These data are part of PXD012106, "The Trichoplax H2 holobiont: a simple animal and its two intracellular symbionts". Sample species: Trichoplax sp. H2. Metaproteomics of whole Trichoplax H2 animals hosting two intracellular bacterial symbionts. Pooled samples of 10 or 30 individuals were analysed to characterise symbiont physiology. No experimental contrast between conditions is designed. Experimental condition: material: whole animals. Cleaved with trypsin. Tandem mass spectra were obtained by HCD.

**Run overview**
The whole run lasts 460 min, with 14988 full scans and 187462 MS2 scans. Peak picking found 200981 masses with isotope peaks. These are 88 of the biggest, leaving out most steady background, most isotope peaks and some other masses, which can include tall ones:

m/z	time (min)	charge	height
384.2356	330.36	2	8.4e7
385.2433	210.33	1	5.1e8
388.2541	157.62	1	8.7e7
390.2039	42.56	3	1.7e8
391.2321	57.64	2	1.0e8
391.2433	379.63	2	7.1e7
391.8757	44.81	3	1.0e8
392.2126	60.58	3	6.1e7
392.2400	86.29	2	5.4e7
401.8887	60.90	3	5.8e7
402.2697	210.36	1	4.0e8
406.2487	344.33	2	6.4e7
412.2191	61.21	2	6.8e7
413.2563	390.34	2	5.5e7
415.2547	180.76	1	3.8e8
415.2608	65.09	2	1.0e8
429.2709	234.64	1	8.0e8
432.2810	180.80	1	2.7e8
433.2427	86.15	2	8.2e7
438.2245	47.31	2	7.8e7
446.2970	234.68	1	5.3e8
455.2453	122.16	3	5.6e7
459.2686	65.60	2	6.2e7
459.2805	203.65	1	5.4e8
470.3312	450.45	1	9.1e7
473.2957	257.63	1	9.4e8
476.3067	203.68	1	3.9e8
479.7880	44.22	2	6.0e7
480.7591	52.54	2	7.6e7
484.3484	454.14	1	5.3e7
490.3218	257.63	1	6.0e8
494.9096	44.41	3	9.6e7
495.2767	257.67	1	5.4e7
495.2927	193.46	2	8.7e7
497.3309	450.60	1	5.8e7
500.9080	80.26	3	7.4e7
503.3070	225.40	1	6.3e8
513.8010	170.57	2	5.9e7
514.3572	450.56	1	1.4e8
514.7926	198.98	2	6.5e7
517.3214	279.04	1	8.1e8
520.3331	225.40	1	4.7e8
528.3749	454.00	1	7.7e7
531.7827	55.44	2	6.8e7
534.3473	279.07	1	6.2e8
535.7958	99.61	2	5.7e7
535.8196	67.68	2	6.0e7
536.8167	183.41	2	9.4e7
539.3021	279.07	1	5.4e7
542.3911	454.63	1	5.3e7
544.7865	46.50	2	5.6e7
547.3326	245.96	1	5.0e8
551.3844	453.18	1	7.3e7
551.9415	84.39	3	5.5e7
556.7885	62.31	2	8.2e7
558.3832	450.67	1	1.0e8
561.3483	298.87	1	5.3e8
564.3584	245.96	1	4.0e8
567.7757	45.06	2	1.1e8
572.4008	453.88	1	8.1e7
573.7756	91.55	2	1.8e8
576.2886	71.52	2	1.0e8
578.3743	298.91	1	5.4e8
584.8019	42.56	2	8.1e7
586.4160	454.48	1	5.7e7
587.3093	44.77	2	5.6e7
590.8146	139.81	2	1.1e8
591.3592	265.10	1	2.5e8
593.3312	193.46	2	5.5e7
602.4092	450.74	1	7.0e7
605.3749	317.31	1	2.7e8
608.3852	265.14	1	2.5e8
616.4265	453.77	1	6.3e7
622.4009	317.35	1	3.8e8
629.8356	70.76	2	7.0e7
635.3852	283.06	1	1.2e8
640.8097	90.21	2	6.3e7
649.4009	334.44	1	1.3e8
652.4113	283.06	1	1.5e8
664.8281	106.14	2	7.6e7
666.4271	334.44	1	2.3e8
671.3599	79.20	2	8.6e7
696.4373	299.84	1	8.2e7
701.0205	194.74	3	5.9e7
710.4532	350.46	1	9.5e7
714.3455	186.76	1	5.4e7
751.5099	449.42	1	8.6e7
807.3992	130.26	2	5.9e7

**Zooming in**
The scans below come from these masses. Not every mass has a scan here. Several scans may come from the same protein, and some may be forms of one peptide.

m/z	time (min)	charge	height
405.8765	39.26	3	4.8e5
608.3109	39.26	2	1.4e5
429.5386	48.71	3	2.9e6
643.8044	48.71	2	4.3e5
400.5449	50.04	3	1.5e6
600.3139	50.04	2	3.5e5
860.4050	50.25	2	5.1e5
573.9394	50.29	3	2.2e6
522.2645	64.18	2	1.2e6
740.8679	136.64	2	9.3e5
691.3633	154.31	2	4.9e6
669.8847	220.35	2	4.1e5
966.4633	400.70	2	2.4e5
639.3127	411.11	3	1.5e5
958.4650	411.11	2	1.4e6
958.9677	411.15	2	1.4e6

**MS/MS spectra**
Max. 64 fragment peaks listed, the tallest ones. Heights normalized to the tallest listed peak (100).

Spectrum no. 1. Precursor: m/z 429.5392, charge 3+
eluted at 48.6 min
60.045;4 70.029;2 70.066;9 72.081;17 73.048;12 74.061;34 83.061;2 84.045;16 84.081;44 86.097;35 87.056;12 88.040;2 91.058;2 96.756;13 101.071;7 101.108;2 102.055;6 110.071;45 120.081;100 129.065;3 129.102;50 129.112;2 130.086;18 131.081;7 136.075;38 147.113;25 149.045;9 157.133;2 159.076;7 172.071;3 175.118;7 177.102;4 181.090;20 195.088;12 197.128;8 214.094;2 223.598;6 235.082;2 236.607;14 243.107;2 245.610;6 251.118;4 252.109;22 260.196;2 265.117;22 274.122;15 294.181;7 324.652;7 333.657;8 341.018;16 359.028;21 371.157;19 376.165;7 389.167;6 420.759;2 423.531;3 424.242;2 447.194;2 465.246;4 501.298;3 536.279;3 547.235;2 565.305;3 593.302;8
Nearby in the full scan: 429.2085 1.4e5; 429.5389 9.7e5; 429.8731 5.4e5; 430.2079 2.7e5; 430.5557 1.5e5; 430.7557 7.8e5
Possible sequences:
1. HNHTGFGAGNFK (secure, 99%)
Annotated peaks: 147.113 -> y(1) | 74.061 -> y(1)(2+) | 294.181 -> y(2) | 465.246 -> y(4) | 536.279 -> y(5) | 593.302 -> y(6) | 252.109 -> b(2) | 389.167 -> b(3) | 195.088 -> b(3)(2+) | 245.610 -> b(4)(2+) | 547.235 -> b(5) | 274.122 -> b(5)(2+) | 376.165 -> b(7)(2+) | 129.102 -> y(1)-18 | 130.086 -> y(1)-17 | 235.082 -> b(2)-17 | 371.157 -> b(3)-18 | 236.607 -> b(4)-18(2+) | 265.117 -> b(5)-18(2+) | 423.531 -> parent-18(3+) | 101.071 -> int(GA-28) | 129.065 -> int(GA) | 131.081 -> int(TG-28) | 159.076 -> int(TG) | 172.071 -> int(GN) | 243.107 -> int(AGN) | 84.081 -> K-17 immonium | 87.056 -> N immonium | 101.108 -> K immonium | 110.071 -> H immonium | 120.081 -> F immonium

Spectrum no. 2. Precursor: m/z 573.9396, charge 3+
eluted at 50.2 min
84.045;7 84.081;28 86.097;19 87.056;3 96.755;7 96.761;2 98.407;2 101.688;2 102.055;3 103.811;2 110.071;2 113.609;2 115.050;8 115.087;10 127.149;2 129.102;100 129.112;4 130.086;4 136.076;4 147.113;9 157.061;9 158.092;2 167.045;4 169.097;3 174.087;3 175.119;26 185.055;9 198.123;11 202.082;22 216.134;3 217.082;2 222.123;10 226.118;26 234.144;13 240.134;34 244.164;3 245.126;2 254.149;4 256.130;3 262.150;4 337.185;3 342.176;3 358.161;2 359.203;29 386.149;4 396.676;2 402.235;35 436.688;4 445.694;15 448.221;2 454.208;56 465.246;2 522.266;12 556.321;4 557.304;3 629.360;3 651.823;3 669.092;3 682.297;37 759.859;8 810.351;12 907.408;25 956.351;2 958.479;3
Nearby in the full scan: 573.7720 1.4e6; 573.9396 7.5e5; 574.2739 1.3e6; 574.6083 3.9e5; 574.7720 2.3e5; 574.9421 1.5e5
Possible sequences:
1. SNTDSEKAEENLPASK (probable, 90%)
Annotated peaks: 147.113 -> y(1) | 234.144 -> y(2) | 402.235 -> y(4) | 629.360 -> y(6) | 958.479 -> y(9) | 651.823 -> y(12)(2+) | 759.859 -> y(14)(2+) | 202.082 -> b(2) | 129.102 -> y(1)-18 | 130.086 -> y(1)-17 | 216.134 -> y(2)-18 | 185.055 -> b(2)-17 | 174.087 -> a(2) | 84.045 -> E-18 immonium | 84.081 -> K-17 immonium | 86.097 -> L/I immonium | 87.056 -> N immonium | 102.055 -> E immonium

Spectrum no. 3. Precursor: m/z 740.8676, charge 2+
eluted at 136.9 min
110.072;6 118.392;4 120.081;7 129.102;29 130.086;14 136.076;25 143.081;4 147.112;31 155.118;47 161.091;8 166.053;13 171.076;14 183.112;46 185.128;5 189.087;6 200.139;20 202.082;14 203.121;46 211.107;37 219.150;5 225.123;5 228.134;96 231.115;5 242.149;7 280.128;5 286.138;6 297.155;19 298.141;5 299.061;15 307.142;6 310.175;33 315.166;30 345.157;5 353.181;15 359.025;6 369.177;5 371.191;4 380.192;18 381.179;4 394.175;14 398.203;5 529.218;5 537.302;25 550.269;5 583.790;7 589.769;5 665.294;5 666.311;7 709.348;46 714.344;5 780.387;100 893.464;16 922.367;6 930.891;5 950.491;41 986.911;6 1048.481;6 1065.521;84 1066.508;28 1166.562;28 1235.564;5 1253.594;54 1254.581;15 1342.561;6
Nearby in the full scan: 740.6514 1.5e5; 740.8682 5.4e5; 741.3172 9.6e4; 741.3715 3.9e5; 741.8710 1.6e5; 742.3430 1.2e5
Possible sequences: not identified

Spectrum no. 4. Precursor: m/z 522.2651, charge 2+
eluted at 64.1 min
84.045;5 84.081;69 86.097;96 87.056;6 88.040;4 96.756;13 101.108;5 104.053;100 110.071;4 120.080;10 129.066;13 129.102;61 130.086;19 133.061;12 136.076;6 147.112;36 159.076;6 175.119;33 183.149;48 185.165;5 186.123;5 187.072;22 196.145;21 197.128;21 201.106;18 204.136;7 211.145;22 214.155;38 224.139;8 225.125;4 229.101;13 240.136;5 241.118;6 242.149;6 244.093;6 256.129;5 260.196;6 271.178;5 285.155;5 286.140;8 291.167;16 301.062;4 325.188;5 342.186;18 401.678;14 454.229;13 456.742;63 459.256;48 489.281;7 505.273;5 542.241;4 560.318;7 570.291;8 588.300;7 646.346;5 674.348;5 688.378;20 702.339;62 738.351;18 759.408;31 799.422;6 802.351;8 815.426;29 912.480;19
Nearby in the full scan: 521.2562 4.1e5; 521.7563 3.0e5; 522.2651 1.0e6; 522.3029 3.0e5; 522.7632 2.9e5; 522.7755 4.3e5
Possible sequences:
1. MPINEPASGK (secure, 99%)
Annotated peaks: 147.112 -> y(1) | 204.136 -> y(2) | 291.167 -> y(3) | 459.256 -> y(5) | 588.300 -> y(6) | 702.339 -> y(7) | 815.426 -> y(8) | 912.480 -> y(9) | 456.742 -> y(9)(2+) | 229.101 -> b(2) | 342.186 -> b(3) | 129.102 -> y(1)-18 | 130.086 -> y(1)-17 | 186.123 -> y(2)-18 | 570.291 -> y(6)-18 | 286.140 -> y(6)-17(2+) | 201.106 -> a(2) | 159.076 -> int(AS) | 183.149 -> int(PI-28) | 211.145 -> int(PI) | 244.093 -> int(NE) | 256.129 -> int(PAS) | 325.188 -> int(PIN) | 454.229 -> int(PINE) | 84.045 -> E-18 immonium | 84.081 -> K-17 immonium | 86.097 -> L/I immonium | 87.056 -> N immonium | 101.108 -> K immonium | 104.053 -> M immonium
Probable co-eluting peptide: DAVAGAAATAAR, charge 2, m/z 522.77; its peaks: 175.119 -> y(1) | 187.072 -> b(2) | 489.281 -> y(5) | 560.318 -> y(6) | 688.378 -> y(8) | 759.408 -> y(9)

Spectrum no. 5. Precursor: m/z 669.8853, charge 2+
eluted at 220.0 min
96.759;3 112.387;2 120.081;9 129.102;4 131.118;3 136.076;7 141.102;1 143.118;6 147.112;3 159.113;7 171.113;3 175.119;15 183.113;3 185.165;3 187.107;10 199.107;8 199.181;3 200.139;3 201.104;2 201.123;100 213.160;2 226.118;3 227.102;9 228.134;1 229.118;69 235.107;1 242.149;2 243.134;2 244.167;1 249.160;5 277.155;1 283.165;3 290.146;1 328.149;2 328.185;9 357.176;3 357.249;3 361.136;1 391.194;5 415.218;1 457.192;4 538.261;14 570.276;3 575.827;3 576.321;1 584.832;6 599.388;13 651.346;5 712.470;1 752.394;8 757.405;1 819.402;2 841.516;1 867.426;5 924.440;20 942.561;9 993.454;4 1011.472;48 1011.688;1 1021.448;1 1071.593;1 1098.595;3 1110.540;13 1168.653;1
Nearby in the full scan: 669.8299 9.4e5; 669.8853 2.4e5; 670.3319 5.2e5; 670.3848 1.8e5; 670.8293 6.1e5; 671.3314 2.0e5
Possible sequences:
1. AVPETEIPLTLR (probable, 90%)
Annotated peaks: 175.119 -> y(1) | 599.388 -> y(5) | 712.470 -> y(6) | 841.516 -> y(7) | 942.561 -> y(8) | 1168.653 -> y(10) | 584.832 -> y(10)(2+) | 171.113 -> b(2) | 575.827 -> y(10)-18(2+) | 576.321 -> y(10)-17(2+) | 143.118 -> a(2)

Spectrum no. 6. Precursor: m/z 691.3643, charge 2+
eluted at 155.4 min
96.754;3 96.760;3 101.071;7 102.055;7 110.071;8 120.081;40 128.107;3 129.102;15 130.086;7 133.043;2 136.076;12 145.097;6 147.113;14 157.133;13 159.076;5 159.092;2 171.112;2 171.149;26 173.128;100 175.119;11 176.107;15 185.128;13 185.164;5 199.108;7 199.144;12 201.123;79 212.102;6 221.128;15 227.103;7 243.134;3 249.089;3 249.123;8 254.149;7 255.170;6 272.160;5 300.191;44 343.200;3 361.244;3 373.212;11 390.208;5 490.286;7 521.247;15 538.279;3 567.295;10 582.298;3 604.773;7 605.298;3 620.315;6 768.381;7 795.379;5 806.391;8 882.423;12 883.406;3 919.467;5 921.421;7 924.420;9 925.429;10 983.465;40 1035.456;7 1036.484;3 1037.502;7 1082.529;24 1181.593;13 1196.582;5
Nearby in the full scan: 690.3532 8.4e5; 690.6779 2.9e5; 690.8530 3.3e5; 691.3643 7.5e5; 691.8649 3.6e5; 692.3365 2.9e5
Possible sequences:
1. SIVVTNYDETIK (secure, 99%)
Annotated peaks: 147.113 -> y(1) | 361.244 -> y(3) | 490.286 -> y(4) | 768.381 -> y(6) | 882.423 -> y(7) | 983.465 -> y(8) | 1082.529 -> y(9) | 1181.593 -> y(10) | 201.123 -> b(2) | 300.191 -> b(3) | 129.102 -> y(1)-18 | 130.086 -> y(1)-17 | 582.298 -> y(10)-18(2+) | 173.128 -> a(2) | 171.149 -> int(VV-28) | 199.144 -> int(VV) | 102.055 -> E immonium | 136.076 -> Y immonium
Probable co-eluting peptide: FTM[+15.9949]VEDC[+57.0215]HNDWVSC[+57.0215]VR, charge 3, m/z 690.95; its peaks: 175.119 -> y(1) | 249.123 -> b(2) | 521.247 -> y(4) | 620.315 -> y(5) | 806.391 -> y(6) | 921.421 -> y(7)

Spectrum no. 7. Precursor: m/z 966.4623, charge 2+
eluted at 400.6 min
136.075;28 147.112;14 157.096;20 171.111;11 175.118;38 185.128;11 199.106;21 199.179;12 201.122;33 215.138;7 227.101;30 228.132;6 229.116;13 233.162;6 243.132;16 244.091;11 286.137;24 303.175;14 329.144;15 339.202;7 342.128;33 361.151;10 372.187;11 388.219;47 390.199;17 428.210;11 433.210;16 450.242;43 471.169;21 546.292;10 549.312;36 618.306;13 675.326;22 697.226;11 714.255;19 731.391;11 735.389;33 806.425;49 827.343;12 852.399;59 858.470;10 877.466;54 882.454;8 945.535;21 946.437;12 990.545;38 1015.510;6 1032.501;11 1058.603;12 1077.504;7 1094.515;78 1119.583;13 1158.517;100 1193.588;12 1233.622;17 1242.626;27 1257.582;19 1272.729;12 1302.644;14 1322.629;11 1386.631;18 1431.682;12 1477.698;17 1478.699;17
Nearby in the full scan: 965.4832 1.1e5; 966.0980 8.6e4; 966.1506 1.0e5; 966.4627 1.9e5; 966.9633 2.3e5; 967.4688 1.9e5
Possible sequences:
1. GVEFLEVPDSYFNM[+15.9949]LR (secure, 99%)
Annotated peaks: 175.118 -> y(1) | 946.437 -> y(7) | 1158.517 -> y(9) | 1257.582 -> y(10) | 1386.631 -> y(11) | 157.096 -> b(2) | 286.137 -> b(3) | 433.210 -> b(4) | 546.292 -> b(5) | 675.326 -> b(6) | 1094.515 -> y(9)-64 | 1193.588 -> y(10)-64 | 1322.629 -> y(11)-64 | 372.187 -> int(EFL-18) | 390.199 -> int(EFL) | 136.075 -> Y immonium

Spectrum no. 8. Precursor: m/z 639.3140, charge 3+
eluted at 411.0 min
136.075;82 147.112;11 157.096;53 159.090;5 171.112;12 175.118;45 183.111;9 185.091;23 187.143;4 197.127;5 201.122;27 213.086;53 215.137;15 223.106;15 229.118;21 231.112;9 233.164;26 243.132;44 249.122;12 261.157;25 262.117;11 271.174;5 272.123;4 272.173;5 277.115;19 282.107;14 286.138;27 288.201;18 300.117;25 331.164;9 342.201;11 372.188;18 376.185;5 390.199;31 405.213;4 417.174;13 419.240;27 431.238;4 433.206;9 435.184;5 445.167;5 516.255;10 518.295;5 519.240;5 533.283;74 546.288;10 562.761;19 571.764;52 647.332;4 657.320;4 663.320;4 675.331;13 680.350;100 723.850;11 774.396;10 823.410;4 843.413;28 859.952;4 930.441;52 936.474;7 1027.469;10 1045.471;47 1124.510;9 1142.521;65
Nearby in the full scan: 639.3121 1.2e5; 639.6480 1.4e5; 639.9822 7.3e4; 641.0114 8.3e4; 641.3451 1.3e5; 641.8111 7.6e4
Compared with scan 7, the neutral mass is about 15.99 Da lighter. Recurring here: that scan's b(2), b(3), b(4), b(5), b(6) and y(1). Shifted by that mass: that scan's y(7) to 930.441, y(9) to 1142.521.
Possible sequences:
1. GVEFLEVPDSYFNMLR (secure, 99%)
Annotated peaks: 175.118 -> y(1) | 288.201 -> y(2) | 419.240 -> y(3) | 533.283 -> y(4) | 680.350 -> y(5) | 843.413 -> y(6) | 930.441 -> y(7) | 1045.471 -> y(8) | 1142.521 -> y(9) | 571.764 -> y(9)(2+) | 157.096 -> b(2) | 286.138 -> b(3) | 433.206 -> b(4) | 546.288 -> b(5) | 675.331 -> b(6) | 774.396 -> b(7) | 271.174 -> y(2)-17 | 516.255 -> y(4)-17 | 663.320 -> y(5)-17 | 1027.469 -> y(8)-18 | 1124.510 -> y(9)-18 | 562.761 -> y(9)-18(2+) | 657.320 -> b(6)-18 | 405.213 -> a(4) | 518.295 -> a(5) | 647.332 -> a(6) | 185.091 -> int(PD-28) | 197.127 -> int(VP) | 201.122 -> int(VE-28) | 213.086 -> int(PD) | 215.137 -> int(LE-28) | 229.118 -> int(VE) | 233.164 -> int(FL-28) | 243.132 -> int(LE) | 249.122 -> int(EF-28) | 261.157 -> int(FL) | 262.117 -> int(FN) | 277.115 -> int(EF) | 282.107 -> int(PDS-18) | 300.117 -> int(PDS) | 342.201 -> int(LEV) | 372.188 -> int(EFL-18) | 376.185 -> int(VEF) | 390.199 -> int(EFL) | 519.240 -> int(EFLE) | 136.075 -> Y immonium

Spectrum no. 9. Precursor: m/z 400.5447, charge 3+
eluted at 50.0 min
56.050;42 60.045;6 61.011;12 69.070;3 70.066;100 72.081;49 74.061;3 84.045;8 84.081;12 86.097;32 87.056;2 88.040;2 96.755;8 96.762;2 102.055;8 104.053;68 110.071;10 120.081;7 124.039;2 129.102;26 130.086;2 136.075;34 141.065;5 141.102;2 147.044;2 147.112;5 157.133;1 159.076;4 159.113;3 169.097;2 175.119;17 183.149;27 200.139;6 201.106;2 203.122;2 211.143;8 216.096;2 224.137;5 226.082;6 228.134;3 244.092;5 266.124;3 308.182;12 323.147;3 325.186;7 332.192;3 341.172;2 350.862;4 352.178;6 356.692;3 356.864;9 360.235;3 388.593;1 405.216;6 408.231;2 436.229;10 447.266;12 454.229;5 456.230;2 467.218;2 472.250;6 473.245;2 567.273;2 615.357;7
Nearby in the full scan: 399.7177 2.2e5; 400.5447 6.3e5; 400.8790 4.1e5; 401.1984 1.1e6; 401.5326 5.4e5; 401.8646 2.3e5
Compared with scan 4, this peptide measures about 156.10 Da heavier. Moved by the same mass: that scan's y(2) to 360.235 (y(3) here), y(3) to 447.266 (y(4) here), y(5) to 615.357 (y(6) here).
Possible sequences:
1. MPINEPASGKR (probable, 90%)
Annotated peaks: 175.119 -> y(1) | 360.235 -> y(3) | 447.266 -> y(4) | 224.137 -> y(4)(2+) | 615.357 -> y(6) | 308.182 -> y(6)(2+) | 356.864 -> y(10)(3+) | 456.230 -> b(4) | 201.106 -> a(2) | 216.096 -> int(ASG) | 325.186 -> int(PIN) | 454.229 -> int(PINE) | 60.045 -> S immonium | 70.066 -> P immonium | 84.045 -> E-18 immonium | 84.081 -> K-17 immonium | 86.097 -> L/I immonium | 87.056 -> N immonium | 102.055 -> E immonium | 104.053 -> M immonium

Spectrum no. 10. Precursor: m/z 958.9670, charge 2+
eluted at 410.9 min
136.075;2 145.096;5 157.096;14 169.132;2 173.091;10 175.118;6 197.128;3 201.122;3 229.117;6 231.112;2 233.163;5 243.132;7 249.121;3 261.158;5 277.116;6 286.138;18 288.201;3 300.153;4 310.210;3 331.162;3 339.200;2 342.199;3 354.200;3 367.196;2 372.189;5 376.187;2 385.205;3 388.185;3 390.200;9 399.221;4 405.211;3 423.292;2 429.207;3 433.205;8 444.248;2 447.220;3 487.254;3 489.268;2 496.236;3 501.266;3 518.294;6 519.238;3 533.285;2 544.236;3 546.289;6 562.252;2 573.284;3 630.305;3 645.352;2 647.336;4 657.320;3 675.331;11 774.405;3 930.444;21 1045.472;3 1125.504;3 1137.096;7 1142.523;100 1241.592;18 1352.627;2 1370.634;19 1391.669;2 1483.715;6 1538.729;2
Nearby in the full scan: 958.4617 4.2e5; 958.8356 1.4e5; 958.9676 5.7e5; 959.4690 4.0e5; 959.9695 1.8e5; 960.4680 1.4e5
Possible sequences:
1. GVEFLEVPDSYFNMLR as its M+1 isotope (secure, 99%)
Annotated peaks: 175.118 -> y(1) | 288.201 -> y(2) | 533.285 -> y(4) | 930.444 -> y(7) | 1045.472 -> y(8) | 1142.523 -> y(9) | 1241.592 -> y(10) | 1370.634 -> y(11) | 1483.715 -> y(12) | 157.096 -> b(2) | 286.138 -> b(3) | 433.205 -> b(4) | 546.289 -> b(5) | 675.331 -> b(6) | 774.405 -> b(7) | 1125.504 -> y(9)-17 | 1352.627 -> y(11)-18 | 657.320 -> b(6)-18 | 405.211 -> a(4) | 518.294 -> a(5) | 647.336 -> a(6) | 169.132 -> int(VP-28) | 197.128 -> int(VP) | 201.122 -> int(VE-28) | 229.117 -> int(VE) | 233.163 -> int(FL-28) | 243.132 -> int(LE) | 249.121 -> int(EF-28) | 261.158 -> int(FL) | 277.116 -> int(EF) | 342.199 -> int(LEV) | 372.189 -> int(EFL-18) | 376.187 -> int(VEF) | 390.200 -> int(EFL) | 489.268 -> int(VEFL) | 136.075 -> Y immonium

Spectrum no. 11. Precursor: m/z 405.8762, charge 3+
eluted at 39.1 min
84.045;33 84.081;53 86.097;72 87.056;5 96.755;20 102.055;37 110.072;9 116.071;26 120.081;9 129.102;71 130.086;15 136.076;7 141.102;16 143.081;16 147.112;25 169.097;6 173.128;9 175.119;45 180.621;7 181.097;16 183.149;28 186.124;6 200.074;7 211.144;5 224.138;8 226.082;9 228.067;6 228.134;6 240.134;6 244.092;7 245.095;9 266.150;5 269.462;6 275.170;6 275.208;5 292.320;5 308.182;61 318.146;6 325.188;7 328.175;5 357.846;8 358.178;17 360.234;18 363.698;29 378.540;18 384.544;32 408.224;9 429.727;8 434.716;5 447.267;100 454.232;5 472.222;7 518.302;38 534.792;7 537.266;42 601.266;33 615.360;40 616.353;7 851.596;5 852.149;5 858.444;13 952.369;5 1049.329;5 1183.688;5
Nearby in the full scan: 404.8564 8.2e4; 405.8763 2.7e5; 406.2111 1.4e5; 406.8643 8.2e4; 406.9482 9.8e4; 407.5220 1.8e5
Against scan 9, this peptide measures about 15.99 Da heavier. The peaks in common include scan 9's y(1), y(3), y(4), y(4)(2+), y(6) and y(6)(2+). Moved by the same mass: that scan's b(4) to 472.222.
Possible sequences:
1. M[+15.9949]PINEPASGKR (secure, 99%)
Annotated peaks: 175.119 -> y(1) | 360.234 -> y(3) | 180.621 -> y(3)(2+) | 447.267 -> y(4) | 224.138 -> y(4)(2+) | 518.302 -> y(5) | 615.360 -> y(6) | 308.182 -> y(6)(2+) | 858.444 -> y(8) | 429.727 -> y(8)(2+) | 534.792 -> y(10)(2+) | 245.095 -> b(2) | 358.178 -> b(3) | 472.222 -> b(4) | 601.266 -> b(5) | 363.698 -> y(7)-18(2+) | 181.097 -> b(2)-64 | 408.224 -> b(4)-64 | 537.266 -> b(5)-64 | 384.544 -> parent-64(3+) | 141.102 -> int(PA-28) | 169.097 -> int(PA) | 183.149 -> int(PI-28) | 186.124 -> int(GK) | 211.144 -> int(PI) | 226.082 -> int(NE-18) | 228.134 -> int(IN) | 244.092 -> int(NE) | 325.188 -> int(PIN) | 454.232 -> int(PINE) | 84.045 -> E-18 immonium | 84.081 -> K-17 immonium | 86.097 -> L/I immonium | 87.056 -> N immonium | 102.055 -> E immonium

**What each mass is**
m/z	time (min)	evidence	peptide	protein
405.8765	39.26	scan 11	M[+15.9949]PINEPASGKR	4-hydroxyphenylpyruvate dioxygenase (B3SAN2)
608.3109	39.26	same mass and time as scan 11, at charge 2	M[+15.9949]PINEPASGKR	4-hydroxyphenylpyruvate dioxygenase (B3SAN2)
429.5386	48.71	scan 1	HNHTGFGAGNFK	4-hydroxyphenylpyruvate dioxygenase (B3SAN2)
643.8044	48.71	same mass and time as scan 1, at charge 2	HNHTGFGAGNFK	4-hydroxyphenylpyruvate dioxygenase (B3SAN2)
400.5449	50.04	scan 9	MPINEPASGKR	4-hydroxyphenylpyruvate dioxygenase (B3SAN2)
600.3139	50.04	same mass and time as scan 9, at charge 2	MPINEPASGKR	4-hydroxyphenylpyruvate dioxygenase (B3SAN2)
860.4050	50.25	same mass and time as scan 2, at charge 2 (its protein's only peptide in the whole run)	SNTDSEKAEENLPASK	Uncharacterized protein (B3S623) (rests on one peptide)
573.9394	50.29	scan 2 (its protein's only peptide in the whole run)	SNTDSEKAEENLPASK	Uncharacterized protein (B3S623) (rests on one peptide)
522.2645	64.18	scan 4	MPINEPASGK	4-hydroxyphenylpyruvate dioxygenase (B3SAN2)
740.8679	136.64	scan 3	unlabelled	-
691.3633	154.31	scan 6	SIVVTNYDETIK	4-hydroxyphenylpyruvate dioxygenase (B3SAN2)
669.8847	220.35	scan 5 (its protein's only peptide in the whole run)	AVPETEIPLTLR	Cytochrome P450 (B3RXK2) (rests on one peptide)
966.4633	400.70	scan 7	GVEFLEVPDSYFNM[+15.9949]LR	4-hydroxyphenylpyruvate dioxygenase (B3SAN2)
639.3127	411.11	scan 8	GVEFLEVPDSYFNMLR	4-hydroxyphenylpyruvate dioxygenase (B3SAN2)
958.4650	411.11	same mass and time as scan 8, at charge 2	GVEFLEVPDSYFNMLR	4-hydroxyphenylpyruvate dioxygenase (B3SAN2)
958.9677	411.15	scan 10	GVEFLEVPDSYFNMLR as its M+1 isotope	4-hydroxyphenylpyruvate dioxygenase (B3SAN2)

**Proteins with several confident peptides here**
- Scans 1, 4, 6, 7, 8, 9, 10 and 11: 5 peptides of 4-hydroxyphenylpyruvate dioxygenase (TRIADDRAFT_64341, B3SAN2, Trichoplax adhaerens). These scans cover residues 247-269, 306-321 and 375-386 of its 403 residues.